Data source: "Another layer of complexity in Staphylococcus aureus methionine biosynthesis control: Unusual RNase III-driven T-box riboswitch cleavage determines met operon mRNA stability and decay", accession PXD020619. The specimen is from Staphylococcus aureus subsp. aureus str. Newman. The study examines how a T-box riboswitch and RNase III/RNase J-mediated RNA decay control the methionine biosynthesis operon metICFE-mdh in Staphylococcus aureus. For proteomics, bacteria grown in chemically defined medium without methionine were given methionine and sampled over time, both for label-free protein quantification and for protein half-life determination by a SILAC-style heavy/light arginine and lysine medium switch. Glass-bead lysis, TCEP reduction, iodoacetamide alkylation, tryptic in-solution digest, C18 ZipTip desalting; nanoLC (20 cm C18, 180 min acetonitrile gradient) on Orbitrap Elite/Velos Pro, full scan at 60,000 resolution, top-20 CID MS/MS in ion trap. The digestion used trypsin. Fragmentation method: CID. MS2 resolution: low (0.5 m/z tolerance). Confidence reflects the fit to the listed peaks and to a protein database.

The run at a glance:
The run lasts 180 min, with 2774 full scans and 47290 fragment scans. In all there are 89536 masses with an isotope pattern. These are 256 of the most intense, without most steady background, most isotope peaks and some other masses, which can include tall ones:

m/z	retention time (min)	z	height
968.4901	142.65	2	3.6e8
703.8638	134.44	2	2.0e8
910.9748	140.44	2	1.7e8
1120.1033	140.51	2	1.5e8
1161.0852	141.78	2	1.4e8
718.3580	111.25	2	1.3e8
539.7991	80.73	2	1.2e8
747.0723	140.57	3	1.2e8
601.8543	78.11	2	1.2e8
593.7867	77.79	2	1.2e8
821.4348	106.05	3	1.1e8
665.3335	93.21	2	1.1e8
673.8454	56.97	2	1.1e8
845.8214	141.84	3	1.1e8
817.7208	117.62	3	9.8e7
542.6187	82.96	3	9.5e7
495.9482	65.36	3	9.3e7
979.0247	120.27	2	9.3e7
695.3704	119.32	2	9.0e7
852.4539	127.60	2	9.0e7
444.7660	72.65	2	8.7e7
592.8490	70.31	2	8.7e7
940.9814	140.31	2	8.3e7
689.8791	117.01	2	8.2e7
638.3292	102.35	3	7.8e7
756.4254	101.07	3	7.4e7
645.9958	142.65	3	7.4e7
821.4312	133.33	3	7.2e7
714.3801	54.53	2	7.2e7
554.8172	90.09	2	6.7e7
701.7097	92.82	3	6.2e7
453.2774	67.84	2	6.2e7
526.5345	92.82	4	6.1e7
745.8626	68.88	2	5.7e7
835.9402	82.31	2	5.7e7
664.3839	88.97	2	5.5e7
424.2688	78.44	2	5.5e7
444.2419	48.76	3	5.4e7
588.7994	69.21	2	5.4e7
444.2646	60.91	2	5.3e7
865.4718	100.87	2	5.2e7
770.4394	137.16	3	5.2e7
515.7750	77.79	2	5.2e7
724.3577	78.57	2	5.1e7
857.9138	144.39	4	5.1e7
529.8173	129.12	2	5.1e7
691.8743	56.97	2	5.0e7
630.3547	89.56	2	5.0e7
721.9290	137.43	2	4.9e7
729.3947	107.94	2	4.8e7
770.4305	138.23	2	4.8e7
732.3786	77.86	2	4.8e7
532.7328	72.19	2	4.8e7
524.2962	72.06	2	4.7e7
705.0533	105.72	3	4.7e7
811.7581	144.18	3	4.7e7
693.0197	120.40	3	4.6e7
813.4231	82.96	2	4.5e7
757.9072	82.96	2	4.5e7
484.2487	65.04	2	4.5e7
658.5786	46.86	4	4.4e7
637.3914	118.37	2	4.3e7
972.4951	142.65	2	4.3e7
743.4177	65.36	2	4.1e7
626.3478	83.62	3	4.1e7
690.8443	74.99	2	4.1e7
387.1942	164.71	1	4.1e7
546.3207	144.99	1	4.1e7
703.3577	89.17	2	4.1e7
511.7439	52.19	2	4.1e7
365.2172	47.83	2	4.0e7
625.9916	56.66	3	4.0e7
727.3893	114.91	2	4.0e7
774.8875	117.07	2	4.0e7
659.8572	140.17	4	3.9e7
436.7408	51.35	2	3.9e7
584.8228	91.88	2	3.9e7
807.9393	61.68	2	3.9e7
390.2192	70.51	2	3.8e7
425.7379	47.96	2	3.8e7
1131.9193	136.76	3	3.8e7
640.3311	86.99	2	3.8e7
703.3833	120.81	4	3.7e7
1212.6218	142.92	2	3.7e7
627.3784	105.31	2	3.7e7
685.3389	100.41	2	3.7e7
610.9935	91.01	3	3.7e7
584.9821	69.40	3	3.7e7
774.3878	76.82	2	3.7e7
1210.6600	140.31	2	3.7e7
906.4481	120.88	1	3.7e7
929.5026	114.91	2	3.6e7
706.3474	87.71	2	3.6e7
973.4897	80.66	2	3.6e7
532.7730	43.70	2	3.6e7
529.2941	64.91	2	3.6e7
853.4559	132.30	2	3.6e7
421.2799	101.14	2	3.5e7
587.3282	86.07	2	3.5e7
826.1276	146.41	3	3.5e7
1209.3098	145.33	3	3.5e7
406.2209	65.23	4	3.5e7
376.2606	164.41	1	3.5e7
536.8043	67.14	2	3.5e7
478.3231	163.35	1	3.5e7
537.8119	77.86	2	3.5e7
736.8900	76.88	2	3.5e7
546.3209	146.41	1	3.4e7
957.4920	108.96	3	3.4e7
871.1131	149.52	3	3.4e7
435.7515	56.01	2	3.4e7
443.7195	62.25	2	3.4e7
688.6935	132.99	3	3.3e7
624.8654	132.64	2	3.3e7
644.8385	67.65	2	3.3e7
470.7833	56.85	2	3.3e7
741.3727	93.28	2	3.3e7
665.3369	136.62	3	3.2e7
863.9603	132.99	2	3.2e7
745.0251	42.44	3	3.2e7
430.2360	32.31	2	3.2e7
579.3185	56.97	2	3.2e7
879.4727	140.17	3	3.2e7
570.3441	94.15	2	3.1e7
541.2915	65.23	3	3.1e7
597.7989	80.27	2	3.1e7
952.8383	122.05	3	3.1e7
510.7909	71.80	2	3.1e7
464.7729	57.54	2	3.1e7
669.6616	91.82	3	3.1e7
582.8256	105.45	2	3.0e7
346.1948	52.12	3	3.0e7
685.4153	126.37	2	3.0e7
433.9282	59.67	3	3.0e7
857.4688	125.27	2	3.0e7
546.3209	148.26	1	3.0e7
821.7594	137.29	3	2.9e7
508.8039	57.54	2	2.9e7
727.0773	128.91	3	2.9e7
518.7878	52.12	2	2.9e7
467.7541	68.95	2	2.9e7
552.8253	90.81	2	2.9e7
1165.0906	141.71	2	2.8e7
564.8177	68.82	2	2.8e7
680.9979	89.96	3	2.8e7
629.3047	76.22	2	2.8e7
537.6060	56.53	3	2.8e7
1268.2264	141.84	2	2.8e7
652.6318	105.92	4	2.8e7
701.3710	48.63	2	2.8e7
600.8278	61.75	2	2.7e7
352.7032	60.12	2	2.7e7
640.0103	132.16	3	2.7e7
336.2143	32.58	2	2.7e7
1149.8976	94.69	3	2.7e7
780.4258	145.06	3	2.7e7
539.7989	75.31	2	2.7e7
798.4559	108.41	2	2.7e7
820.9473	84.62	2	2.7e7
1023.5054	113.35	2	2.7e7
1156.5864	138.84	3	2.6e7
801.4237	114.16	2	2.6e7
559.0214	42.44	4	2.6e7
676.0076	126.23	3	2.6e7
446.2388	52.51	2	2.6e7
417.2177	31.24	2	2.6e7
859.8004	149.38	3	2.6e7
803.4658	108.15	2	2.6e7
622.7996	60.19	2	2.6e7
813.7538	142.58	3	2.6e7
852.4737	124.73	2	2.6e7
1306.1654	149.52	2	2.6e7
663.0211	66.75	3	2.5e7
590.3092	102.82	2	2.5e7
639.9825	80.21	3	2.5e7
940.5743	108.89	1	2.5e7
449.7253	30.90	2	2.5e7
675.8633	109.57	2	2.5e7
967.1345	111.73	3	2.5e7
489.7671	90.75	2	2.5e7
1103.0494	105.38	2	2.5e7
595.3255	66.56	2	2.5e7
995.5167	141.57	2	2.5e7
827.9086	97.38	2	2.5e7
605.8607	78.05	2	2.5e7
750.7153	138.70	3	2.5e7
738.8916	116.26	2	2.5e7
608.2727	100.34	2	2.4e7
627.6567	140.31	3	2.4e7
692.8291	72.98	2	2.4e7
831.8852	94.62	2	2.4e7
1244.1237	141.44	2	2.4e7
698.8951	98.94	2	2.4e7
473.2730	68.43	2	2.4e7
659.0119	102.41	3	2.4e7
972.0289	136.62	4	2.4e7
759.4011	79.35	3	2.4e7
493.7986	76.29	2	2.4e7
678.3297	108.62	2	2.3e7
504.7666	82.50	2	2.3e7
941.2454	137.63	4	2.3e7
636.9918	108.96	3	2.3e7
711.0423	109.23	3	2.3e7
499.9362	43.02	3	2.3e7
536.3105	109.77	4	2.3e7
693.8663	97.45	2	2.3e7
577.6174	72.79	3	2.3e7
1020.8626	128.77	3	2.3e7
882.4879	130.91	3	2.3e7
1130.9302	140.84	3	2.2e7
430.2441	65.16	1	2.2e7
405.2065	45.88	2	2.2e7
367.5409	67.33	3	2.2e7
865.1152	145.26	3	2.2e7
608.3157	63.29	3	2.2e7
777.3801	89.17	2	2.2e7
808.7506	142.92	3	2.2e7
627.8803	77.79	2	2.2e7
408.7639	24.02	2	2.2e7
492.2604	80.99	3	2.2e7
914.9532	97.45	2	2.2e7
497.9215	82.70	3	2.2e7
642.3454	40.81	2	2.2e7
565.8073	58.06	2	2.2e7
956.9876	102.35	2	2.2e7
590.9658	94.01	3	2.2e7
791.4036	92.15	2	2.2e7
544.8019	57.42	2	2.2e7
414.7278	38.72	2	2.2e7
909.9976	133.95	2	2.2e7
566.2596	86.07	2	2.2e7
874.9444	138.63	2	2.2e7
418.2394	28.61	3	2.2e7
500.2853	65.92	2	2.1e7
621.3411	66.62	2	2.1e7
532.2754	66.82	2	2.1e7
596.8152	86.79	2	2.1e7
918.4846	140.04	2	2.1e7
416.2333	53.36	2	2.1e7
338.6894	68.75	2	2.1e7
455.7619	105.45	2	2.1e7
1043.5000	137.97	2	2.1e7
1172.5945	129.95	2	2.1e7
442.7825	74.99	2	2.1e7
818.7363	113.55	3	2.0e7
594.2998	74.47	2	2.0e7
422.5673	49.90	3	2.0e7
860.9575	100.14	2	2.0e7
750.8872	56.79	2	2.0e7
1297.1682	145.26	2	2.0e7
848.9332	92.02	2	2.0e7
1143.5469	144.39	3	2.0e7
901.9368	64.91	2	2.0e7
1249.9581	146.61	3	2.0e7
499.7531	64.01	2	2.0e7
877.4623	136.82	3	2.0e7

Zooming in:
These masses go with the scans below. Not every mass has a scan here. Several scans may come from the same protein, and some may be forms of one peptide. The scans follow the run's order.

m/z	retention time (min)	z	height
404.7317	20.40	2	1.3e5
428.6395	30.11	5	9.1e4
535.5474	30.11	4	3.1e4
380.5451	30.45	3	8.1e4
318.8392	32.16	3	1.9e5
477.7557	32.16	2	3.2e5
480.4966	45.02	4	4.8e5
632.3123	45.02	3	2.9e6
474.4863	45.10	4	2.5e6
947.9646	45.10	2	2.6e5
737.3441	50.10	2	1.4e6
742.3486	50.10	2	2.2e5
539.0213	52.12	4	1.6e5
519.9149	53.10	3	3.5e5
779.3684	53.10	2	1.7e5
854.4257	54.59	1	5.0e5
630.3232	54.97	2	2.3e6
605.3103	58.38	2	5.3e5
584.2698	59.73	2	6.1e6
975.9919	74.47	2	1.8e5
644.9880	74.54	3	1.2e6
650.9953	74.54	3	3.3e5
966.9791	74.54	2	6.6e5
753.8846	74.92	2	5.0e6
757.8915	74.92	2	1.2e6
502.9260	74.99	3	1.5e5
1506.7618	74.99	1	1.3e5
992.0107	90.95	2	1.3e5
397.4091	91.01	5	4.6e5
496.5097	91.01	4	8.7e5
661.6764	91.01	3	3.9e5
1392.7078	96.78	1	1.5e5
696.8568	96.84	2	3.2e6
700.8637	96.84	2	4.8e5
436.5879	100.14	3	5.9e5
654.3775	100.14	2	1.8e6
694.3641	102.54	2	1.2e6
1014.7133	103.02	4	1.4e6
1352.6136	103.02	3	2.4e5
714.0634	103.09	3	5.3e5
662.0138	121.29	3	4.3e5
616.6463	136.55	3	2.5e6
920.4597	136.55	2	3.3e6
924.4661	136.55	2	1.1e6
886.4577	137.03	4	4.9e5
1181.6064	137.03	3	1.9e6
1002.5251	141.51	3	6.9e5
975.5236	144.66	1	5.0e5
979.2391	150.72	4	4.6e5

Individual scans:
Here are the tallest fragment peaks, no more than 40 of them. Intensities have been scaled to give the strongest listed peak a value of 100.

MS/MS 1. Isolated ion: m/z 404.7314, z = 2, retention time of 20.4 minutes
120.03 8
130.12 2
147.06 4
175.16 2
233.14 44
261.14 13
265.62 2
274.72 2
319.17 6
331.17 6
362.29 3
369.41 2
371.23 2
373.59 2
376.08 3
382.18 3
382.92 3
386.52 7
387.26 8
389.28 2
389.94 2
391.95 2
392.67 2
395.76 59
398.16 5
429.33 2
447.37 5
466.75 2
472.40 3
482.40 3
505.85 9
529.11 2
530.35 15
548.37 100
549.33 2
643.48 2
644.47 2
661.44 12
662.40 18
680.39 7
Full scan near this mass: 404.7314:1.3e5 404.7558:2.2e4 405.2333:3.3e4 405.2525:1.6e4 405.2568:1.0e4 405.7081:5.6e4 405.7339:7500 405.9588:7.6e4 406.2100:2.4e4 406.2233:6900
Potential peptides:
  FLTKGDK (99%)
From: Translation initiation factor IF-3 (infC, A6QHL4)
Explained peaks: {"y1+": 147.06, "a2+": 233.14, "b2+": 261.14, "y3+": 319.17, "b3+": 362.29, "prec-H2O++": 395.76, "y4-H2O+": 429.33, "y4+": 447.37, "b4-H2O+": 472.40, "b5-NH3+ or y5-H2O+": 530.35, "y5+": 548.37, "y5+ M+1": 549.33, "y6+": 661.44, "b6+": 662.40}

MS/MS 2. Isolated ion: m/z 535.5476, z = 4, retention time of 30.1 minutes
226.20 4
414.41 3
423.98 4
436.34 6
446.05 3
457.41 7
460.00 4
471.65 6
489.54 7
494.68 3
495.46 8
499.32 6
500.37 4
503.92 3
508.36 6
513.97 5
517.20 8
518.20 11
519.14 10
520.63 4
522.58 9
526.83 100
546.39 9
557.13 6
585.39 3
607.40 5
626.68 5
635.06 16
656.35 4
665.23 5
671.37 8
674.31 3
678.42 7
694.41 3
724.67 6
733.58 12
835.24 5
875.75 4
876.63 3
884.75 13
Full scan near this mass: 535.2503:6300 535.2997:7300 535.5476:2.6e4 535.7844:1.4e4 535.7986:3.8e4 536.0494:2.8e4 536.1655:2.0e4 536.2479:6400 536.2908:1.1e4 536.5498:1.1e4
Potential peptides:
  RIYIKDENVHTNANVKPK (99%)
From: Pyruvate carboxylase (pycA, A0A0H3JRU9)
Explained peaks: {"y2-H2O+": 226.20, "a4+": 518.20, "b4+": 546.39, "y5+": 585.39, "b10++": 635.06, "b5+": 674.31, "y13++ or b12-H2O++": 733.58, "b15++": 884.75}

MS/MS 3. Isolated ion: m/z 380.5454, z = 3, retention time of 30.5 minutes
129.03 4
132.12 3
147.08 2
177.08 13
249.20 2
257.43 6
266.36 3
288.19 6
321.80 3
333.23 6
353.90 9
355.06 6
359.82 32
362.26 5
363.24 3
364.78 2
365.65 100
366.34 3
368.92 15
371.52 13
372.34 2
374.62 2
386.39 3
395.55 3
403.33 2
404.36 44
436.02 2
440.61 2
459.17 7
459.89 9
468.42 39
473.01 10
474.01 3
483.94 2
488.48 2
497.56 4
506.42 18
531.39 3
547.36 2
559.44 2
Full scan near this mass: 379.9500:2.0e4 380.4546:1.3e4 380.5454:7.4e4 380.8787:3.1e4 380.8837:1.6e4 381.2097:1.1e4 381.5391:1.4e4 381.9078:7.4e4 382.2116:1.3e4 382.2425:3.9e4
Potential peptides:
  [Carbamidomethyl]-FKFEQQKK (85%)
From: Translation initiation factor IF-3 (infC, A6QHL4)
Explained peaks: {"y1+": 147.08, "a1+": 177.08, "y4++": 266.36, "b2+": 333.23, "y3+": 403.33, "y6++": 404.36, "y7++": 468.42, "y4+": 531.39}

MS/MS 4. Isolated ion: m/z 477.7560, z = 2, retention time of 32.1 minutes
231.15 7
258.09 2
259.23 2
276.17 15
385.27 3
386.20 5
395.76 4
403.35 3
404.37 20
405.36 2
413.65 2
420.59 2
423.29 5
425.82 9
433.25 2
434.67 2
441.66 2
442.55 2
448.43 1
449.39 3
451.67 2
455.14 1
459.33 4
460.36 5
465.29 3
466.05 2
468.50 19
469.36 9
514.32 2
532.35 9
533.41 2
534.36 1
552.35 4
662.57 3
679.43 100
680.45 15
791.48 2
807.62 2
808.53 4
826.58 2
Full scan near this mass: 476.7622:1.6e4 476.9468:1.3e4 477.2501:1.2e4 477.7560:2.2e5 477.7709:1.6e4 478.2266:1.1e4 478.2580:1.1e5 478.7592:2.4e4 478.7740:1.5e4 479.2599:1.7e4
Potential peptides:
  FKFEQQK (99%)
From: Translation initiation factor IF-3 (infC, A6QHL4)
Explained peaks: {"b2+": 276.17, "y3-H2O+": 385.27, "y3-NH3+": 386.20, "y3+": 403.35, "y6++": 404.37, "b3+": 423.29, "prec-H2O++": 468.50, "y4+": 532.35, "y4+ M+1": 533.41, "b4+": 552.35, "y5+": 679.43, "b5+": 680.45, "b6+": 808.53}

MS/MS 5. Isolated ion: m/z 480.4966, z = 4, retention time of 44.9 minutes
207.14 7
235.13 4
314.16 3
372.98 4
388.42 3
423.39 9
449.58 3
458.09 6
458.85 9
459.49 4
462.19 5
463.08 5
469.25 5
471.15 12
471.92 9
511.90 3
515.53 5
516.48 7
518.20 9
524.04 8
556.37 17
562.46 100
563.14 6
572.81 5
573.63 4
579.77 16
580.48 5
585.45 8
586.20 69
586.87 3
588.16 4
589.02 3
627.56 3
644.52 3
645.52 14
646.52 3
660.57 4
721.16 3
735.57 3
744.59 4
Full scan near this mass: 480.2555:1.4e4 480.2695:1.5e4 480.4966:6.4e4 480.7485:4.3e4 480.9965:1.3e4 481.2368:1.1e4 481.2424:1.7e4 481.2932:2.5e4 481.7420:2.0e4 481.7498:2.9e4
Potential peptides:
  YADEC[Carbamidomethyl]K[Label:13C(6)15N(2)]DIATVEQK[Label:13C(6)15N(2)]PK[Label:13C(6)15N(2)] (99%)
From: Translation initiation factor IF-3 (infC, A6QHL4)
Explained peaks: {"a2+": 207.14, "b2+": 235.13, "y7++": 423.39, "y8++": 458.85, "y9++": 515.53, "y4+": 516.48, "y13-H2O+++": 518.20, "y14+++": 562.46, "y15+++": 586.20, "y5-H2O+": 627.56, "y5+": 645.52, "y5+ M+1": 646.52, "y12++": 721.16, "y6+": 744.59}

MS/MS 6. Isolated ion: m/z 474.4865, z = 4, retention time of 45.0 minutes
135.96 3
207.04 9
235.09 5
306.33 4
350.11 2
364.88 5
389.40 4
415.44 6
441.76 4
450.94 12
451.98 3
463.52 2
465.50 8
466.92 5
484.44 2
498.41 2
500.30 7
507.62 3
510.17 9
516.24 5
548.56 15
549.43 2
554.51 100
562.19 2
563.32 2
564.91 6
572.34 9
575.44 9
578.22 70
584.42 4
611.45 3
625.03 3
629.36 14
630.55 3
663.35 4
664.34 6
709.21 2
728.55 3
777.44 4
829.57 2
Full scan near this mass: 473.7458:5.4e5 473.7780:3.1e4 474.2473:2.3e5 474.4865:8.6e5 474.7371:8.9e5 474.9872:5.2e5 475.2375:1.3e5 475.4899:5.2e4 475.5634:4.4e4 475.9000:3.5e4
Compared with scan 5, the neutral mass is about 24.04 Da lighter. Shared peaks include scan 5's b2+. Moved by the same mass, divided by the ion's charge: that scan's y14+++ to 554.51, y15+++ to 578.22.
Potential peptides:
  YADEC[Carbamidomethyl]KDIATVEQKPK (99%)
From: Translation initiation factor IF-3 (infC, A6QHL4)
Explained peaks: {"a2+": 207.04, "b2+": 235.09, "b3+": 350.11, "y6++": 364.88, "y8++": 450.94, "y4+": 500.30, "y13-H2O+++": 510.17, "y14+++": 554.51, "y10++": 564.91, "y15-H2O+++ or y15-NH3+++": 572.34, "b10-H2O++": 575.44, "y15+++": 578.22, "b10++": 584.42, "y5+": 629.36, "y5+ M+1": 630.55, "y6+": 728.55, "y7+": 829.57}

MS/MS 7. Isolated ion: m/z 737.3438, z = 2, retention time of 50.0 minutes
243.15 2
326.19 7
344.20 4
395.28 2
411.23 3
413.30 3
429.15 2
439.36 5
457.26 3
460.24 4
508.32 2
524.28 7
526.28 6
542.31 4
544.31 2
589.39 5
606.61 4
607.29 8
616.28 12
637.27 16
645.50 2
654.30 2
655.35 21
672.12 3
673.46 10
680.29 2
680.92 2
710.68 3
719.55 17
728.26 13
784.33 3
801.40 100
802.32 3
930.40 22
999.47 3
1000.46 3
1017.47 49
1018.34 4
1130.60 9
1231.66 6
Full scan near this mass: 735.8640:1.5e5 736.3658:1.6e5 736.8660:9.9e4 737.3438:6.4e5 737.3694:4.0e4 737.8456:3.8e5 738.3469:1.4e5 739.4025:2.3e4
Potential peptides:
  LETISEPDENGNR (99%)
From: Pyruvate carboxylase (pycA, A0A0H3JRU9)
Explained peaks: {"b2+": 243.15, "b3-H2O+": 326.19, "b3+": 344.20, "b4-H2O+": 439.36, "b4+": 457.26, "y4+": 460.24, "b5-H2O+": 526.28, "b5+": 544.31, "y5+": 589.39, "y11-H2O++": 607.29, "y11++": 616.28, "b6-H2O+": 655.35, "b6+": 673.46, "prec-H2O++": 728.26, "y7-NH3+": 784.33, "y7+": 801.40, "y7+ M+1": 802.32, "y8+": 930.40, "y9-H2O+": 999.47, "y9-NH3+": 1000.46, "y9+": 1017.47, "y9+ M+1": 1018.34, "y10+": 1130.60, "y11+": 1231.66}

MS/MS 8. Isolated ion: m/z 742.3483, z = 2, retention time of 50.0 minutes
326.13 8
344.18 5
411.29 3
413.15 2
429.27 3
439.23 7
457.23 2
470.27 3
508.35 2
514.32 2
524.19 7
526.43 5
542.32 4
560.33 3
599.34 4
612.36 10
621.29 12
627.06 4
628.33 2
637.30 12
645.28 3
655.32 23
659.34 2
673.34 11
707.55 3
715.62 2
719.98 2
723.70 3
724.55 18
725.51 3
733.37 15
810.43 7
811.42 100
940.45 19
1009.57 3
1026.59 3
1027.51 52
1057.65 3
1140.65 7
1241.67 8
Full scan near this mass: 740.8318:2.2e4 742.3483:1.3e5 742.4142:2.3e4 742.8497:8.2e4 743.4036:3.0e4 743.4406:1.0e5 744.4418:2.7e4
Against scan 7, this peptide measures about 10.01 Da heavier. Shared peaks include scan 7's b3+, b4+ and b6+. Shifted by that mass: scan 7's y4+ to 470.27, y5+ to 599.34, y7+ to 811.42, y8+ to 940.45, y9+ to 1027.51.
Potential peptides:
  LETISEPDENGNR[Label:13C(6)15N(4)] (99%)
From: Pyruvate carboxylase (pycA, A0A0H3JRU9)
Explained peaks: {"b3-H2O+": 326.13, "b3+": 344.18, "a4+": 429.27, "b4-H2O+": 439.23, "b4+": 457.23, "y4+": 470.27, "y9++": 514.32, "b5-H2O+": 526.43, "y5+": 599.34, "y11-H2O++": 612.36, "y11++": 621.29, "b6-H2O+": 655.32, "b6+": 673.34, "prec-H2O++": 733.37, "y7+": 811.42, "y8+": 940.45, "y9-H2O+": 1009.57, "y9+": 1027.51, "y10+": 1140.65, "y11+": 1241.67}

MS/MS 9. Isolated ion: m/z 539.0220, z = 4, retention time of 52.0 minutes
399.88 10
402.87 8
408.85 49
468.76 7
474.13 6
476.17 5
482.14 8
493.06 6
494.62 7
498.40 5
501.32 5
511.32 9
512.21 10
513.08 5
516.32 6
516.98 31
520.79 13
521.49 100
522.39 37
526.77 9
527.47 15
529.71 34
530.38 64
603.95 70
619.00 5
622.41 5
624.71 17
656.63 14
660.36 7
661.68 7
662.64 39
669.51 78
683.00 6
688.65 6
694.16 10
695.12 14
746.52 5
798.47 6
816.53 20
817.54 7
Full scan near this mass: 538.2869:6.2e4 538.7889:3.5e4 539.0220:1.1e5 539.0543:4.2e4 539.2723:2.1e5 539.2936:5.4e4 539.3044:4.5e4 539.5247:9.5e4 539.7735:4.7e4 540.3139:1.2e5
Potential peptides:
  ADKSNPSHIGAQMPGSVTEVK (90%)
From: Pyruvate carboxylase (pycA, A0A0H3JRU9)
Explained peaks: {"y8++": 408.85, "b5+": 516.32, "b12++": 603.95, "y19+++": 656.63, "y6+": 662.64, "b13++": 669.51, "y20+++": 695.12, "b15++": 746.52, "y8-H2O+": 798.47, "y8+": 816.53, "y8+ M+1": 817.54}

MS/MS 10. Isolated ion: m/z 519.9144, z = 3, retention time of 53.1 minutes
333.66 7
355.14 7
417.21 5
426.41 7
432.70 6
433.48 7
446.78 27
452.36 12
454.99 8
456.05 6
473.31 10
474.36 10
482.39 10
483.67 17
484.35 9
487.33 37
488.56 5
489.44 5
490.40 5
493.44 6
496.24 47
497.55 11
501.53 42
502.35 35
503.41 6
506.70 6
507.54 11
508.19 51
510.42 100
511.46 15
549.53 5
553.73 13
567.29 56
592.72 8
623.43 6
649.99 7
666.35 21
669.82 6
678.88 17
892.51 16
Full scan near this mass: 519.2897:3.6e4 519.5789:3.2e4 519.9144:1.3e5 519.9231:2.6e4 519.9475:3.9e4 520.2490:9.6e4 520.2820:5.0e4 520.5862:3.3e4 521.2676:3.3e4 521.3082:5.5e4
Potential peptides:
  LRSGYEDAVDYNR (90%)
From: 3-hydroxy-3-methylglutaryl coenzyme A synthase (mvaS, A0A0H3KAI2)
Explained peaks: {"b8++": 446.78, "y3+": 452.36, "y12+++ or y8-H2O++": 482.39, "b9-H2O++": 487.33, "b9++": 496.24, "b10++": 553.73, "y4+": 567.29, "y5+": 666.35, "b8+": 892.51}

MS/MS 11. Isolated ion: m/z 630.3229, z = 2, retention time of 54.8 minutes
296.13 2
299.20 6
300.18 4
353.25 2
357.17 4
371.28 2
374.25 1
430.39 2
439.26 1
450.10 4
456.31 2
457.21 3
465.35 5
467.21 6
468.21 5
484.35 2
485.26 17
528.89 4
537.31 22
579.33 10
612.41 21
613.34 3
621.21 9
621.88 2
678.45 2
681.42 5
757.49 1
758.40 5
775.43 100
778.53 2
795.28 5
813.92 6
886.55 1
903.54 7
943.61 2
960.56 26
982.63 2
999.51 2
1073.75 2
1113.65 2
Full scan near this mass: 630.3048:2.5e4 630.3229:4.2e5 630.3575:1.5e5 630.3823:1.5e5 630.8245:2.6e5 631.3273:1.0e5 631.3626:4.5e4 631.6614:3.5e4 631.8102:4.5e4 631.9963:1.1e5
Potential peptides:
  GEIGQPVNGFNK (99%)
From: Pyruvate carboxylase (pycA, A0A0H3JRU9)
Explained peaks: {"b3+": 300.18, "b4+": 357.17, "a5+": 457.21, "y4+": 465.35, "b5-H2O+": 467.21, "b5+": 485.26, "y10++": 537.31, "y5+": 579.33, "prec-H2O++": 621.21, "b7+": 681.42, "y7-NH3+": 758.40, "y7+": 775.43, "b8+": 795.28, "y8+": 903.54, "y9-NH3+": 943.61, "y9+": 960.56, "b10+": 999.51, "b11+": 1113.65}

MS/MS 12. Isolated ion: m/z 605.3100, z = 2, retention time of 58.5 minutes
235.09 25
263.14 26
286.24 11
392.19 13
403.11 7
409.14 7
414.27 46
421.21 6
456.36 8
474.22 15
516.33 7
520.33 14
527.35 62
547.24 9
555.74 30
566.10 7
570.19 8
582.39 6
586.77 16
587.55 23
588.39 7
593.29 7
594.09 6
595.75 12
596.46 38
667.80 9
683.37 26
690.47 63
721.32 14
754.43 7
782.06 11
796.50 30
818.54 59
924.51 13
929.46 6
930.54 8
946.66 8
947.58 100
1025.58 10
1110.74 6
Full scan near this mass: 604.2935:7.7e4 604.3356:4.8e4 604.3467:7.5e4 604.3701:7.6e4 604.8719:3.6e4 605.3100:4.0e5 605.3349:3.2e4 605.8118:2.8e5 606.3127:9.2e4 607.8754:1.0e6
Potential peptides:
  VYEQYIQTR[Label:13C(6)15N(4)] (99%)
From: Pyruvate carboxylase (pycA, A0A0H3JRU9)
Explained peaks: {"a2+": 235.09, "b2+": 263.14, "y2+": 286.24, "b3+": 392.19, "y3+": 414.27, "y7++": 474.22, "b4+": 520.33, "y4+": 527.35, "y8++": 555.74, "prec-H2O++": 596.46, "b5+": 683.37, "y5+": 690.47, "b6+": 796.50, "y6+": 818.54, "b7+": 924.51, "y7-H2O+": 929.46, "y7-NH3+": 930.54, "y7+": 947.58, "b8+": 1025.58, "y8+": 1110.74}

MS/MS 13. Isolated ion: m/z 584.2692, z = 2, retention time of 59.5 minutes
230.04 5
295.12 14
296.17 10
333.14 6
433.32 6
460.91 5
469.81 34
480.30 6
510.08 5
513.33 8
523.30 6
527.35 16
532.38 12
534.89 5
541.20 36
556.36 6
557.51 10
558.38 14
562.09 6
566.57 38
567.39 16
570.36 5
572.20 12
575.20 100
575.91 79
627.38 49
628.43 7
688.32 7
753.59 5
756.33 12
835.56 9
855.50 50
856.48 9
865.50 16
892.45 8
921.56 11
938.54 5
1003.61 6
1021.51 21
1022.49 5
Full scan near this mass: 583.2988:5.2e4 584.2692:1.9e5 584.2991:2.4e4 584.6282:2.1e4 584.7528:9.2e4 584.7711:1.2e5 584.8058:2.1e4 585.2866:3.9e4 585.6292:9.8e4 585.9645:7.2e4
Potential peptides: unidentified

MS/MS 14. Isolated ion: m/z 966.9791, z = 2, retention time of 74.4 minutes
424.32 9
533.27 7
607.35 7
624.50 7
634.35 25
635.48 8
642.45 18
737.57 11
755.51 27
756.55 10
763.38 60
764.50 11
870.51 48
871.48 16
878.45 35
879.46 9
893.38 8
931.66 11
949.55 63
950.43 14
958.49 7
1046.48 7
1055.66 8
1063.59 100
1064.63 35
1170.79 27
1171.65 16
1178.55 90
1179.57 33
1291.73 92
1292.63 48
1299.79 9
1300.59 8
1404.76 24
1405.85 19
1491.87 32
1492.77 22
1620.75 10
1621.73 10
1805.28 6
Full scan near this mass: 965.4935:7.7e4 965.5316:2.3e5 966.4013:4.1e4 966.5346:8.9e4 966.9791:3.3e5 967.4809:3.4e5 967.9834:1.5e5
Potential peptides:
  KALESIIDNADETTQER (99%)
From: 3-hydroxy-3-methylglutaryl coenzyme A synthase (mvaS, A0A0H3KAI2)
Explained peaks: {"b4-H2O+": 424.32, "y4+": 533.27, "b6-H2O+": 624.50, "y5+": 634.35, "y5+ M+1": 635.48, "b6+": 642.45, "b7-H2O+ or y13-H2O++": 737.57, "b7+": 755.51, "b7+ M+1": 756.55, "y6+": 763.38, "y6+ M+1": 764.50, "b8+": 870.51, "b8+ M+1": 871.48, "y7+": 878.45, "y7+ M+1": 879.46, "y8+": 949.55, "y8+ M+1": 950.43, "y9-NH3+": 1046.48, "b10+": 1055.66, "y9+": 1063.59, "y9+ M+1": 1064.63, "b11+": 1170.79, "b11+ M+1": 1171.65, "y10+": 1178.55, "y10+ M+1": 1179.57, "y11+": 1291.73, "y11+ M+1": 1292.63, "b12+": 1299.79, "y12+": 1404.76, "y12+ M+1": 1405.85, "y13+": 1491.87, "y13+ M+1": 1492.77, "y14+": 1620.75, "y14+ M+1": 1621.73}

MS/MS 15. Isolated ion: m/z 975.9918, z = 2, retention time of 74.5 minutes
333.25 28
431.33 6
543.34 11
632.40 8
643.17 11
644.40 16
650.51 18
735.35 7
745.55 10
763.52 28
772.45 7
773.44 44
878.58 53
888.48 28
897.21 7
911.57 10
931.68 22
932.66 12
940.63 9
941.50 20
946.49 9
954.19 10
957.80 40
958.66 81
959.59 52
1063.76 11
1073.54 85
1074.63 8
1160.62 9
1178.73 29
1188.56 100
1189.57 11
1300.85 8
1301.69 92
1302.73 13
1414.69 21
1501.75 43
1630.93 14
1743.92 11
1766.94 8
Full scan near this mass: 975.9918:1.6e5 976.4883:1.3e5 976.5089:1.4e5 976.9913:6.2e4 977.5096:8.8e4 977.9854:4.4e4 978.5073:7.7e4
Potential peptides:
  K[Label:13C(6)15N(2)]ALESIIDNADETTQER[Label:13C(6)15N(4)] (99%)
From: 3-hydroxy-3-methylglutaryl coenzyme A synthase (mvaS, A0A0H3KAI2)
Explained peaks: {"y4+": 543.34, "b6-H2O+": 632.40, "y5+": 644.40, "b6+": 650.51, "b7-H2O+": 745.55, "b7+": 763.52, "y6+": 773.44, "b8+": 878.58, "y7+": 888.48, "y8-H2O+": 941.50, "b10+": 1063.76, "y9+": 1073.54, "y9+ M+1": 1074.63, "b11-H2O+": 1160.62, "b11+": 1178.73, "y10+": 1188.56, "y10+ M+1": 1189.57, "y11+": 1301.69, "y11+ M+1": 1302.73, "y12+": 1414.69, "y13+": 1501.75, "y14+": 1630.93, "y15+": 1743.92, "b16+": 1766.94}

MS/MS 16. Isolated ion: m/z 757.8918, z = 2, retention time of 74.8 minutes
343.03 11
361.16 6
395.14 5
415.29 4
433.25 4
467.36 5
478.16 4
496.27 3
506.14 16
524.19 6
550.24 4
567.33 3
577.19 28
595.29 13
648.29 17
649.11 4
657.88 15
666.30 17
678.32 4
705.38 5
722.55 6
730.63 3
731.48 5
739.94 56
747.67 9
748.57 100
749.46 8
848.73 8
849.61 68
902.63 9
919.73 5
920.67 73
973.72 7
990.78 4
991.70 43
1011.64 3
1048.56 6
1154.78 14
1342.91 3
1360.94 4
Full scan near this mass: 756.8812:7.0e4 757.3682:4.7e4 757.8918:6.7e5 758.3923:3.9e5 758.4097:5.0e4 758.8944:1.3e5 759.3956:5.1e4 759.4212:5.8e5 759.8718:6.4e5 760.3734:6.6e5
Potential peptides:
  EAC[Carbamidomethyl]YAATPAIQLAK[Label:13C(6)15N(2)] (99%)
From: 3-hydroxy-3-methylglutaryl coenzyme A synthase (mvaS, A0A0H3KAI2)
Explained peaks: {"b3-H2O+": 343.03, "b3+": 361.16, "y4+": 467.36, "a4+": 496.27, "b4-H2O+": 506.14, "b4+": 524.19, "a5+": 567.33, "b5-H2O+": 577.19, "b5+": 595.29, "b6-H2O+": 648.29, "b6-H2O+ M+1": 649.11, "y12++": 657.88, "b6+": 666.30, "y7-H2O+": 730.63, "y7-NH3+": 731.48, "y7+": 748.57, "y8+": 849.61, "y9-H2O+": 902.63, "y9+": 920.67, "y10-H2O+": 973.72, "y10+": 991.70, "b10+": 1048.56, "y11+": 1154.78}

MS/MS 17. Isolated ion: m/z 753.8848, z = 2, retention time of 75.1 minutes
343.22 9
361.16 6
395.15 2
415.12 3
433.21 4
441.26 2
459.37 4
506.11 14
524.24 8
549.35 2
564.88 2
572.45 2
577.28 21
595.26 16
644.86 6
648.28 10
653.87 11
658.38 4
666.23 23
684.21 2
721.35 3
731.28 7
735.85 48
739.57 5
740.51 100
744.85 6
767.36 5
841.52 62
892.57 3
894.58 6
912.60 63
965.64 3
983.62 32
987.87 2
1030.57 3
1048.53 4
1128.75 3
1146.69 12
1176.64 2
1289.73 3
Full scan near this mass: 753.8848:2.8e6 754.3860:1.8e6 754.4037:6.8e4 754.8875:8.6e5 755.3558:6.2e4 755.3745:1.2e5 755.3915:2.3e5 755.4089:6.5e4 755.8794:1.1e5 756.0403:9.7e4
Compared with scan 16, this peptide measures about 8.01 Da lighter. Recurring here: scan 16's b3+, b4+, b5+, b6+ and b10+. Moved by the same mass: that scan's y4+ to 459.37, y7+ to 740.51, y8+ to 841.52, y9+ to 912.60, y10+ to 983.62.
Potential peptides:
  EAC[Carbamidomethyl]YAATPAIQLAK (99%)
From: 3-hydroxy-3-methylglutaryl coenzyme A synthase (mvaS, A0A0H3KAI2)
Explained peaks: {"b3-H2O+": 343.22, "b3+": 361.16, "y4-H2O+": 441.26, "y4+": 459.37, "b4-H2O+": 506.11, "b4+": 524.24, "y11-H2O++": 564.88, "y5+": 572.45, "b5-H2O+": 577.28, "b5+": 595.26, "y12-H2O++": 644.86, "b6-H2O+": 648.28, "y12++": 653.87, "b6+": 666.23, "y7+": 740.51, "prec-H2O++": 744.85, "b7+": 767.36, "y8+": 841.52, "y9-H2O+": 894.58, "y9+": 912.60, "y10-H2O+": 965.64, "y10+": 983.62, "b10-H2O+": 1030.57, "b10+": 1048.53, "y11-H2O+": 1128.75, "y11+": 1146.69, "b11+": 1176.64}

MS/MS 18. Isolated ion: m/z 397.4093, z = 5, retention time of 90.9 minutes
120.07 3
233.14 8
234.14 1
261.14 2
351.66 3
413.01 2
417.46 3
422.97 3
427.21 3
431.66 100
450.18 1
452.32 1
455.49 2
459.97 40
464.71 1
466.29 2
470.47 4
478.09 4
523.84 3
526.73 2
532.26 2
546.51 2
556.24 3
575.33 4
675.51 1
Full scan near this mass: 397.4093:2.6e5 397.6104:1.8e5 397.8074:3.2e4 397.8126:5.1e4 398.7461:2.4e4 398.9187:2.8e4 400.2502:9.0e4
Potential peptides:
  FIGPHLEHLDMFGDKVK (99%)
From: Pyruvate carboxylase (pycA, A0A0H3JRU9)
Explained peaks: {"a2+": 233.14, "b2+": 261.14, "y9+++": 351.66, "y8++": 470.47, "y12+++": 478.09, "y13+++": 523.84, "y14+++": 556.24}

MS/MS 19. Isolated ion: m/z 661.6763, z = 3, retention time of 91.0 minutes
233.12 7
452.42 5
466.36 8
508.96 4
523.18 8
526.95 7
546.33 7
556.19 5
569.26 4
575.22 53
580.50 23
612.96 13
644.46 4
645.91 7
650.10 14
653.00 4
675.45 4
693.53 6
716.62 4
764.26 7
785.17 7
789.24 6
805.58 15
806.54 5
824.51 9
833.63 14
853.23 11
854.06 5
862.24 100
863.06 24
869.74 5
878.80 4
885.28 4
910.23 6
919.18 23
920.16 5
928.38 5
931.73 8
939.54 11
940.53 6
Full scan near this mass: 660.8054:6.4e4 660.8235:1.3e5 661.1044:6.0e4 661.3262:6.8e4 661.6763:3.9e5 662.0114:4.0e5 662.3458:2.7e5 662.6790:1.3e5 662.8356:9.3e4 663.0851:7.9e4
Potential peptides:
  FIGPHLEHLDMFGDKVK (99%)
From: Pyruvate carboxylase (pycA, A0A0H3JRU9)
Explained peaks: {"b8++": 466.36, "b9++": 523.18, "y9++": 526.95, "y5+": 546.33, "y15+++": 575.22, "b10++": 580.50, "y16+++": 612.96, "b11++": 645.91, "y6-H2O+": 675.45, "y6+": 693.53, "y12++": 716.62, "y13++": 785.17, "b14++": 805.58, "y7+": 824.51, "y14++": 833.63, "y15-H2O++": 853.23, "y15++": 862.24, "b15++": 869.74, "b8+": 931.73, "y8+": 939.54, "y8+ M+1": 940.53}

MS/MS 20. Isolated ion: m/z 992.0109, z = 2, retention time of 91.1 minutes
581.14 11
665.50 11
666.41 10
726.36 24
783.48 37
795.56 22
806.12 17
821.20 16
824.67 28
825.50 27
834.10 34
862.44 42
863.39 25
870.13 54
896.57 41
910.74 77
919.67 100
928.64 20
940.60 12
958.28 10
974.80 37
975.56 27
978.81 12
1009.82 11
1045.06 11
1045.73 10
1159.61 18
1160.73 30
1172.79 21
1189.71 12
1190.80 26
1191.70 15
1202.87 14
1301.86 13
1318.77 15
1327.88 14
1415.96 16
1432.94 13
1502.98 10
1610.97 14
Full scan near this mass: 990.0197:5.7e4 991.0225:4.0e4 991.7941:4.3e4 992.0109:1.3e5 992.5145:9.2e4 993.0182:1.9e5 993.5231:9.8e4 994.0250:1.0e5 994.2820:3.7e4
Potential peptides:
  FIGPHLEHLDMFGDKVK (60%)
From: Pyruvate carboxylase (pycA, A0A0H3JRU9), if the peptide is right
Explained peaks: {"b6+": 665.50, "y7+": 824.67, "b10+": 1159.61, "y10+": 1189.71, "y11+": 1318.77}

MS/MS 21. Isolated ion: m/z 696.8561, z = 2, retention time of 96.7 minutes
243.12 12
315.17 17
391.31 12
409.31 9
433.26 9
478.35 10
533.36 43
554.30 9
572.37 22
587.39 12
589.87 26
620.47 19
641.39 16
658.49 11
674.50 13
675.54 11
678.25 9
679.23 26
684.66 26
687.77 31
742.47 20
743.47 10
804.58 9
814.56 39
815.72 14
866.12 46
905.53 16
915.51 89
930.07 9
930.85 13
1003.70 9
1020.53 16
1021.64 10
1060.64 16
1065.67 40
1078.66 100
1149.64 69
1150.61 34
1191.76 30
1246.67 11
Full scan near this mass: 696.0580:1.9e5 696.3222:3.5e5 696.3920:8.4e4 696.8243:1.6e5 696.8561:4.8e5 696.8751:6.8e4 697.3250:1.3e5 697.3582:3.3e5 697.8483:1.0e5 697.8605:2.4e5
Potential peptides:
  SNIYTLEYYVK (99%)
From: Pyruvate carboxylase (pycA, A0A0H3JRU9)
Explained peaks: {"b3+": 315.17, "y3-H2O+": 391.31, "y3+": 409.31, "b4+": 478.35, "y4-H2O+": 554.30, "y4+": 572.37, "y9-H2O++": 587.39, "b6-H2O+": 674.50, "prec-H2O++": 687.77, "y6+": 814.56, "y6+ M+1": 815.72, "y7+": 915.51, "y8-H2O+": 1060.64, "y8+": 1078.66, "y9+": 1191.76, "b10+": 1246.67}

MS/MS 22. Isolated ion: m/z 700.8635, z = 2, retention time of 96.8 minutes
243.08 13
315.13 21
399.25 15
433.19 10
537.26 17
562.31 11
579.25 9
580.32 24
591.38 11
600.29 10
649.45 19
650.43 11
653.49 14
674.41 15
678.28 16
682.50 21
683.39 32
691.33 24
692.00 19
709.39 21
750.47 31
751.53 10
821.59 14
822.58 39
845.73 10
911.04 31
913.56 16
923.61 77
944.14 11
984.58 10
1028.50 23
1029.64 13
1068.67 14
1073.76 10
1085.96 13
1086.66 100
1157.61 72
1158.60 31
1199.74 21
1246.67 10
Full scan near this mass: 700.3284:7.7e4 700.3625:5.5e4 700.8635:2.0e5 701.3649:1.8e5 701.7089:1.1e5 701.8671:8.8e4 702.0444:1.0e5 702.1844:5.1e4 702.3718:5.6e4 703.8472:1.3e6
Relative to scan 21, this peptide measures about 8.01 Da heavier. The peaks in common include that scan's b3+ and b10+. Shifted by that mass: scan 21's y4+ to 580.32, y6+ to 822.58, y7+ to 923.61, y8+ to 1086.66, y9+ to 1199.74.
Potential peptides:
  SNIYTLEYYVK[Label:13C(6)15N(2)] (99%)
From: Pyruvate carboxylase (pycA, A0A0H3JRU9)
Explained peaks: {"b3+": 315.13, "y3-H2O+": 399.25, "b5-NH3+ or y4-H2O+": 562.31, "b5+": 579.25, "y4+": 580.32, "b6-H2O+": 674.41, "prec-H2O++": 692.00, "y5+": 709.39, "b7+": 821.59, "y6+": 822.58, "y7+": 923.61, "b8+": 984.58, "y8-H2O+": 1068.67, "y8+": 1086.66, "y9+": 1199.74, "b10+": 1246.67}

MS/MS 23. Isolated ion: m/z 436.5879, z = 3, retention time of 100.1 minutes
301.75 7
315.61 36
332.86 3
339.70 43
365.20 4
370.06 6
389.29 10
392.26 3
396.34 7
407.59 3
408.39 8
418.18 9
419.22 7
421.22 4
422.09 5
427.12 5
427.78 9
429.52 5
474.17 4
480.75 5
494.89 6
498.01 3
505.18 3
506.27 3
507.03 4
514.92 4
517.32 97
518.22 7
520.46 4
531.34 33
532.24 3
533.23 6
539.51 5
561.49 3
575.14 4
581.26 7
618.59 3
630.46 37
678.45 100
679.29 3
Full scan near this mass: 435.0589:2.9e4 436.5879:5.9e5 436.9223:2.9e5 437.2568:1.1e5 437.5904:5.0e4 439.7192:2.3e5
Potential peptides:
  RVNFLFGDIVK (85%)
  RVNFLFGDLVK (15%)
Leucine and isoleucine cannot be told apart here.
From: Pyruvate carboxylase (pycA, A0A0H3JRU9)
Explained peaks, assuming the first: {"b5++": 315.61, "y6++": 339.70, "b6++": 389.29, "b7++": 418.18, "b4+": 517.32, "b4+ M+1": 518.22, "y5+": 531.34, "y5+ M+1": 532.24, "b5+": 630.46, "y6+": 678.45, "y6+ M+1": 679.29}

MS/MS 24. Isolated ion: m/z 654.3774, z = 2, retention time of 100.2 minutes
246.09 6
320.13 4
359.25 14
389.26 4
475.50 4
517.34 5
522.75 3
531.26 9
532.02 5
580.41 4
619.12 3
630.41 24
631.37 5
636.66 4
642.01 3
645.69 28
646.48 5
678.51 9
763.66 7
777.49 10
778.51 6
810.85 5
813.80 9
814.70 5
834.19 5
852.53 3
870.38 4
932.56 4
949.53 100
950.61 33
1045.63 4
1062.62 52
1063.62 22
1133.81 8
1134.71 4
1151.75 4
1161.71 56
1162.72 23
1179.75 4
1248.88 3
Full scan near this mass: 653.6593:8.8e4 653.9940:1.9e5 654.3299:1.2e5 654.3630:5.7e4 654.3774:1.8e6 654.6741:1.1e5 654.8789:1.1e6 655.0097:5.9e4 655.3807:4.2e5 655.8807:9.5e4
The same neutral mass as scan 23, in a different charge state and at about the same time. The peaks in common include scan 23's b4+, b5+, b6++, y5+ and y6+.
Potential peptides:
  RVNFLFGDIVK (85%)
  RVNFLFGDLVK (15%)
Leucine and isoleucine cannot be told apart here.
From: Pyruvate carboxylase (pycA, A0A0H3JRU9)
Explained peaks, assuming the first: {"y2+": 246.09, "y3+": 359.25, "b6++": 389.26, "b4+": 517.34, "y5+": 531.26, "b5+": 630.41, "b5+ M+1": 631.37, "prec-H2O++": 645.69, "y6+": 678.51, "b6+": 777.49, "b6+ M+1": 778.51, "b8-NH3+": 932.56, "b8+": 949.53, "b8+ M+1": 950.61, "b9-NH3+": 1045.63, "b9+": 1062.62, "b9+ M+1": 1063.62, "y10+": 1151.75, "b10+": 1161.71, "b10+ M+1": 1162.72}

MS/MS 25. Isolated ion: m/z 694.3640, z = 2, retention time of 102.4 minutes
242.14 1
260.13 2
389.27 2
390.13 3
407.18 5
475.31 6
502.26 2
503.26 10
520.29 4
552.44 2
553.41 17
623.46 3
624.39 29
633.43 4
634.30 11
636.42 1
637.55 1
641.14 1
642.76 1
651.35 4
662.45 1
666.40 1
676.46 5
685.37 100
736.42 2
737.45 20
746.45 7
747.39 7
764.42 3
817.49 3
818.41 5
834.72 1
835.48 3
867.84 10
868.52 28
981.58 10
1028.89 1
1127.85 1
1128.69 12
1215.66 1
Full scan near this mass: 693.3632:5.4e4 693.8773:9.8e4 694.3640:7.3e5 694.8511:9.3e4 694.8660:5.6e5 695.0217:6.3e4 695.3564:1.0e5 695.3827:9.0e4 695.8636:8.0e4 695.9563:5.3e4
Potential peptides:
  QMFIMLAPTAEK[Label:13C(6)15N(2)] (99%)
From: Translation initiation factor IF-3 (infC, A6QHL4)
Explained peaks: {"b2-H2O+": 242.14, "b2+": 260.13, "b3-NH3+": 390.13, "b3+": 407.18, "b4-H2O+": 502.26, "b4-NH3+": 503.26, "b4+": 520.29, "y5+": 553.41, "a5+": 623.46, "y6+": 624.39, "b5-H2O+": 633.43, "b5-NH3+": 634.30, "b5+": 651.35, "prec-H2O++": 685.37, "a6+": 736.42, "y7+": 737.45, "b6-H2O+": 746.45, "b6+": 764.42, "b7-H2O+": 817.49, "b7-NH3+": 818.41, "b7+": 835.48, "y8+": 868.52, "y9+": 981.58, "y10+": 1128.69, "b11-H2O+": 1215.66}

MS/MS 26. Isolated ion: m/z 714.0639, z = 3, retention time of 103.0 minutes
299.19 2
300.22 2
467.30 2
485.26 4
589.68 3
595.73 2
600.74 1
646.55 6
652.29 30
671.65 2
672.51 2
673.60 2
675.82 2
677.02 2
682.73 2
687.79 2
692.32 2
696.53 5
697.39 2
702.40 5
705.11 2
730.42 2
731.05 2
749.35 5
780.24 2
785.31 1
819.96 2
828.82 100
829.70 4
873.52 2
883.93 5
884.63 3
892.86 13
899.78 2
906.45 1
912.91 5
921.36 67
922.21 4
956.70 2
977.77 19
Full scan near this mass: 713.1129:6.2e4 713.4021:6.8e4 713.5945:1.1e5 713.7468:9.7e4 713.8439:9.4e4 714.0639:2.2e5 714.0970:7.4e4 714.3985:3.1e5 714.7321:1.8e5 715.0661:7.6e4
Potential peptides:
  GEIGQPVNGFNKDLQAVILK (99%)
From: Pyruvate carboxylase (pycA, A0A0H3JRU9)
Explained peaks: {"b5+": 485.26, "y18+++": 652.29, "y12++": 673.60, "y15++": 828.82, "b17++": 884.63, "y16++": 892.86, "y17++": 921.36, "y18++": 977.77}

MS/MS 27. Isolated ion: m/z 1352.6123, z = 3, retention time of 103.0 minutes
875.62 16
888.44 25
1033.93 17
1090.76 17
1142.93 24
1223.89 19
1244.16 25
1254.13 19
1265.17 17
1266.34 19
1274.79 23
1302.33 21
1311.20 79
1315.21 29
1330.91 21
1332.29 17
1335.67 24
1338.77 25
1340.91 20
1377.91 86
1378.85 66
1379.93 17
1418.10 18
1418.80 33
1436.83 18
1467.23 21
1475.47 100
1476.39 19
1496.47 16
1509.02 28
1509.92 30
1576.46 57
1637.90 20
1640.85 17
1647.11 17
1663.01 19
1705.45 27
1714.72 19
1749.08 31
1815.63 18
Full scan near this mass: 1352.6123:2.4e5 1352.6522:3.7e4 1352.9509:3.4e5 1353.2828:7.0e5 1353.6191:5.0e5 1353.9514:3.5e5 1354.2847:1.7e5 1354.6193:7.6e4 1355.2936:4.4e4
Potential peptides:
  TYYSDFESDIKSPNTEIYQHEMPGGQYSNLSQQAK (90%)
From: Pyruvate carboxylase (pycA, A0A0H3JRU9)
Explained peaks: {"y8+": 875.62, "y18++": 1033.93, "y11+": 1223.89, "b21++": 1274.79, "y13+": 1377.91, "y13+ M+1": 1378.85, "b12+": 1436.83, "y14+": 1509.02, "b26++": 1509.92, "y15+": 1637.90, "b15+": 1749.08}

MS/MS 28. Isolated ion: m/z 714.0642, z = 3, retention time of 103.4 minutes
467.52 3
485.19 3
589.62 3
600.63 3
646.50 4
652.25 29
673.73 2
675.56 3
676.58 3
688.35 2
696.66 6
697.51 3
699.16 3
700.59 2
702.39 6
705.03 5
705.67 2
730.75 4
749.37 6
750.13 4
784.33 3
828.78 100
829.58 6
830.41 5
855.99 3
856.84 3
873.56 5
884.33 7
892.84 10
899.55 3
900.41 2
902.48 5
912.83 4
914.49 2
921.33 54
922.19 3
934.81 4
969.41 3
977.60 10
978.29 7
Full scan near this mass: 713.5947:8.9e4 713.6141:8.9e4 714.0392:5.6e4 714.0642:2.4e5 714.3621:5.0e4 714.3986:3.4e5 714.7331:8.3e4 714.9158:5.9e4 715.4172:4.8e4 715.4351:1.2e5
Same precursor as scan 26 and at about the same time. Recurring here: scan 26's b5+, y15++, y16++, y17++, y18++ and y18+++.
Potential peptides:
  GEIGQPVNGFNKDLQAVILK (90%)
From: Pyruvate carboxylase (pycA, A0A0H3JRU9)
Explained peaks: {"b5+": 485.19, "y18+++": 652.25, "y15++": 828.78, "y16++": 892.84, "y8+": 899.55, "y17++": 921.33, "y18++": 977.60}

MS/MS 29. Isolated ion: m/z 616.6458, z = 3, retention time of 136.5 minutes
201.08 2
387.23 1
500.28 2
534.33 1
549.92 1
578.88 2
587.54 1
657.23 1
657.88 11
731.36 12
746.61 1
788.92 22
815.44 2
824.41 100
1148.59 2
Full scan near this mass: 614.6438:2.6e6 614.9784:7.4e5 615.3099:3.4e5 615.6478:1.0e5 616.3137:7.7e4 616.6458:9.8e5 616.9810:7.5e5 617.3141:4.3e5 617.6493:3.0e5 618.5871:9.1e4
Potential peptides:
  SLADFASLC[Carbamidomethyl]FHVPFTK[Label:13C(6)15N(2)] (90%)
From: 3-hydroxy-3-methylglutaryl coenzyme A synthase (mvaS, A0A0H3KAI2)
Explained peaks: {"b4+": 387.23, "y4+": 500.28, "b5+": 534.33, "y11++": 657.88, "y12++": 731.36, "y13++": 788.92, "y14++": 824.41}

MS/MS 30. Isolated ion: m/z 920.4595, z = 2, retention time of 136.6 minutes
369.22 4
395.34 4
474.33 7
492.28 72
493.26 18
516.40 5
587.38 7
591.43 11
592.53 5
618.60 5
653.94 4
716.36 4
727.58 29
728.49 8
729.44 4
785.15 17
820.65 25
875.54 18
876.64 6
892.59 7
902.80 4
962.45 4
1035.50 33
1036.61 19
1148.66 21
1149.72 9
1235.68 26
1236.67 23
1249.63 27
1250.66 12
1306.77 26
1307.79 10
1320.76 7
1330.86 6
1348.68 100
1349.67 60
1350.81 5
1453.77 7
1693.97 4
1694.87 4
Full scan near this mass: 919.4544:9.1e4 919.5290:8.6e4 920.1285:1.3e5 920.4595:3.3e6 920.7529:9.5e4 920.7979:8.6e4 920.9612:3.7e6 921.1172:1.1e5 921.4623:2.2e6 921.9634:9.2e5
Relative to scan 29, this peptide measures about 8.01 Da lighter. Shifted by that mass, divided by the ion's charge: scan 29's y4+ to 492.28, y11++ to 653.94, y12++ to 727.58, y13++ to 785.15, y14++ to 820.65.
Potential peptides:
  SLADFASLC[Carbamidomethyl]FHVPFTK (99%)
From: 3-hydroxy-3-methylglutaryl coenzyme A synthase (mvaS, A0A0H3KAI2)
Explained peaks: {"b4-H2O+": 369.22, "y3+": 395.34, "y4-H2O+": 474.33, "y4+": 492.28, "y4+ M+1": 493.26, "b5-H2O+": 516.40, "b6-H2O+": 587.38, "y5+": 591.43, "y5+ M+1": 592.53, "y10++": 618.60, "y11++": 653.94, "y12++": 727.58, "y6+": 728.49, "y6+ M+1": 729.44, "y13++": 785.15, "y14++": 820.65, "y7+": 875.54, "y7+ M+1": 876.64, "y8+": 1035.50, "y8+ M+1": 1036.61, "y9+": 1148.66, "y9+ M+1": 1149.72, "y10+": 1235.68, "y10+ M+1": 1236.67, "b11+": 1249.63, "b11+ M+1": 1250.66, "y11+": 1306.77, "y11+ M+1": 1307.79, "a12+": 1320.76, "b12+": 1348.68, "b12+ M+1": 1349.67, "y12+": 1453.77, "b15+": 1693.97, "b15+ M+1": 1694.87}

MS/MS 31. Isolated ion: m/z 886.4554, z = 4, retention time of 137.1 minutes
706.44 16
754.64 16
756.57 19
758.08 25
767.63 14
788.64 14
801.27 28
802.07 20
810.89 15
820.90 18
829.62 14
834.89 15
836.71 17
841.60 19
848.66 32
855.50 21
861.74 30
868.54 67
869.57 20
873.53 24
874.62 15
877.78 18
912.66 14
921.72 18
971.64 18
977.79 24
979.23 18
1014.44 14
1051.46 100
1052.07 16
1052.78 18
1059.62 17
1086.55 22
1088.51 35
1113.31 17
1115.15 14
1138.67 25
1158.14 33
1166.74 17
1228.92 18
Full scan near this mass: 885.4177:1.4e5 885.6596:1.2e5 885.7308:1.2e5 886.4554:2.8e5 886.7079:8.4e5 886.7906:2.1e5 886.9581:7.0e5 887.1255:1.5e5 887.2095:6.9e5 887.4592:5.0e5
Potential peptides:
  QVDPNKFLIGIGQTEMAVSPVNQDIVSMGANAAK (90%)
From: 3-hydroxy-3-methylglutaryl coenzyme A synthase (mvaS, A0A0H3KAI2)
Explained peaks: {"b14++": 756.57, "y15++": 758.08, "b15++": 820.90, "b7+": 829.62, "y9+": 848.66, "b18++": 971.64, "b21++": 1113.31}

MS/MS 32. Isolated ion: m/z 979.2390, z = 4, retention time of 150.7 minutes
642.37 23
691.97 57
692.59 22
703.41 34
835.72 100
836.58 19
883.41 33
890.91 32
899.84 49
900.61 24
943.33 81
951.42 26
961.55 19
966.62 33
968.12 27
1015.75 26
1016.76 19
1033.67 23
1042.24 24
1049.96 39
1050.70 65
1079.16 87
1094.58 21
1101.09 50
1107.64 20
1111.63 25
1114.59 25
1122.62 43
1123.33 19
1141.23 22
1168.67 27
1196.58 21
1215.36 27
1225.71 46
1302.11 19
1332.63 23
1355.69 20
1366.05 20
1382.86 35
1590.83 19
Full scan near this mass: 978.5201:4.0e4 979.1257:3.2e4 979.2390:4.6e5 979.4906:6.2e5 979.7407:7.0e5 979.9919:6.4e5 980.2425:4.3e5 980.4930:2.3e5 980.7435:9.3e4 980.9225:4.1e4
Potential peptides:
  QAIDAGVDIIDTAVASMSGLTSQPSANSLYYALNGFPR (60%)
From: Pyruvate carboxylase (pycA, A0A0H3JRU9), if the peptide is right
Explained peaks: {"y6+": 703.41, "y15++": 835.72, "b9+": 883.41, "b19-H2O++ or y16++": 899.84, "y17++": 943.33, "b21++": 1015.75, "y19++ or b22-H2O++": 1049.96, "b11-NH3+": 1094.58, "b11+": 1111.63, "b23++": 1123.33, "y10-NH3+": 1196.58, "b25++": 1215.36, "b14+": 1382.86}

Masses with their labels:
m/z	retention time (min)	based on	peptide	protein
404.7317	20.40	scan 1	FLTKGDK	infC
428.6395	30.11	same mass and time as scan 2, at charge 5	RIYIKDENVHTNANVKPK	pycA
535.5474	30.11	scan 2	RIYIKDENVHTNANVKPK	pycA
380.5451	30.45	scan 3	[Carbamidomethyl]-FKFEQQKK	infC
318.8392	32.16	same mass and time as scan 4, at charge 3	FKFEQQK	infC
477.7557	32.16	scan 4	FKFEQQK	infC
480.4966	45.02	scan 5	YADEC[Carbamidomethyl]K[Label:13C(6)15N(2)]DIATVEQK[Label:13C(6)15N(2)]PK[Label:13C(6)15N(2)]	infC
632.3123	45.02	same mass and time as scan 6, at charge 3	YADEC[Carbamidomethyl]KDIATVEQKPK	infC
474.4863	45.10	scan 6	YADEC[Carbamidomethyl]KDIATVEQKPK	infC
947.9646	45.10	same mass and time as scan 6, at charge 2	YADEC[Carbamidomethyl]KDIATVEQKPK	infC
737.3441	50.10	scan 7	LETISEPDENGNR	pycA
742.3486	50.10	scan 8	LETISEPDENGNR[Label:13C(6)15N(4)]	pycA
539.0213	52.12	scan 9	ADKSNPSHIGAQMPGSVTEVK	pycA
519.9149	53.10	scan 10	LRSGYEDAVDYNR	mvaS
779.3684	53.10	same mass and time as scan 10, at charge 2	LRSGYEDAVDYNR	mvaS
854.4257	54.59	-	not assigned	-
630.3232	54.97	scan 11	GEIGQPVNGFNK	pycA
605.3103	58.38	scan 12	VYEQYIQTR[Label:13C(6)15N(4)]	pycA
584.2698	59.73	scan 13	not assigned	-
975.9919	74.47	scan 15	K[Label:13C(6)15N(2)]ALESIIDNADETTQER[Label:13C(6)15N(4)]	mvaS
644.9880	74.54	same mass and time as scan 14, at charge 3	KALESIIDNADETTQER	mvaS
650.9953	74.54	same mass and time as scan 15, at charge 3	K[Label:13C(6)15N(2)]ALESIIDNADETTQER[Label:13C(6)15N(4)]	mvaS
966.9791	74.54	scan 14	KALESIIDNADETTQER	mvaS
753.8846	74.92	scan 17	EAC[Carbamidomethyl]YAATPAIQLAK	mvaS
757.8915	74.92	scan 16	EAC[Carbamidomethyl]YAATPAIQLAK[Label:13C(6)15N(2)]	mvaS
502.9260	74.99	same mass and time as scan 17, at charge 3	EAC[Carbamidomethyl]YAATPAIQLAK	mvaS
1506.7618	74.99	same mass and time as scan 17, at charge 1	EAC[Carbamidomethyl]YAATPAIQLAK	mvaS
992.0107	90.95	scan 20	FIGPHLEHLDMFGDKVK (uncertain)	pycA, if the peptide is right
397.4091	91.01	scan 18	FIGPHLEHLDMFGDKVK	pycA
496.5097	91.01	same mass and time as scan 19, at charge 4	FIGPHLEHLDMFGDKVK	pycA
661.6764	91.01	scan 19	FIGPHLEHLDMFGDKVK	pycA
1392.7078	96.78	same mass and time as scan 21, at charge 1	SNIYTLEYYVK	pycA
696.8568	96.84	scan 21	SNIYTLEYYVK	pycA
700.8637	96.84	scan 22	SNIYTLEYYVK[Label:13C(6)15N(2)]	pycA
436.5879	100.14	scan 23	RVNFLFGDIVK	pycA
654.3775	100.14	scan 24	RVNFLFGDIVK	pycA
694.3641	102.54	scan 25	QMFIMLAPTAEK[Label:13C(6)15N(2)]	infC
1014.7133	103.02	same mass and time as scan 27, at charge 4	TYYSDFESDIKSPNTEIYQHEMPGGQYSNLSQQAK	pycA
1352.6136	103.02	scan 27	TYYSDFESDIKSPNTEIYQHEMPGGQYSNLSQQAK	pycA
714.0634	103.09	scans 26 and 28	GEIGQPVNGFNKDLQAVILK	pycA
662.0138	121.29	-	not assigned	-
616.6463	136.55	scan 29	SLADFASLC[Carbamidomethyl]FHVPFTK[Label:13C(6)15N(2)]	mvaS
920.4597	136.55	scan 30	SLADFASLC[Carbamidomethyl]FHVPFTK	mvaS
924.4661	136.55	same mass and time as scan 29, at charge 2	SLADFASLC[Carbamidomethyl]FHVPFTK[Label:13C(6)15N(2)]	mvaS
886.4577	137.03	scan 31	QVDPNKFLIGIGQTEMAVSPVNQDIVSMGANAAK	mvaS
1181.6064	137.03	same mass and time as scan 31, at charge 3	QVDPNKFLIGIGQTEMAVSPVNQDIVSMGANAAK	mvaS
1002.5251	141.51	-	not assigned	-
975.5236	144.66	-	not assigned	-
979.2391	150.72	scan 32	QAIDAGVDIIDTAVASMSGLTSQPSANSLYYALNGFPR (uncertain)	pycA, if the peptide is right

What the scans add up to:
- Scans 1, 3, 4, 5, 6 and 25: 5 peptides of Translation initiation factor IF-3 (infC, A6QHL4). These scans cover residues 69-76, 113-119, 144-159 and 164-175 of its 175 residues.
- Scans 2, 7, 8, 9, 11, 12, 18, 19, 21, 22, 23, 24, 26, 27 and 28: 10 peptides of Pyruvate carboxylase (pycA, A0A0H3JRU9). These scans cover residues 105-121, 686-696, 813-847, 864-874, 918-937, 984-992, 1030-1042 and 1054-1092 of its 1150 residues. Scans 20 and 32 may belong here too.
- Scans 10, 14, 15, 16, 17, 29, 30 and 31: 5 peptides of 3-hydroxy-3-methylglutaryl coenzyme A synthase (mvaS, A0A0H3KAI2). These scans cover residues 27-60, 109-122, 223-238 and 242-271 of its 388 residues.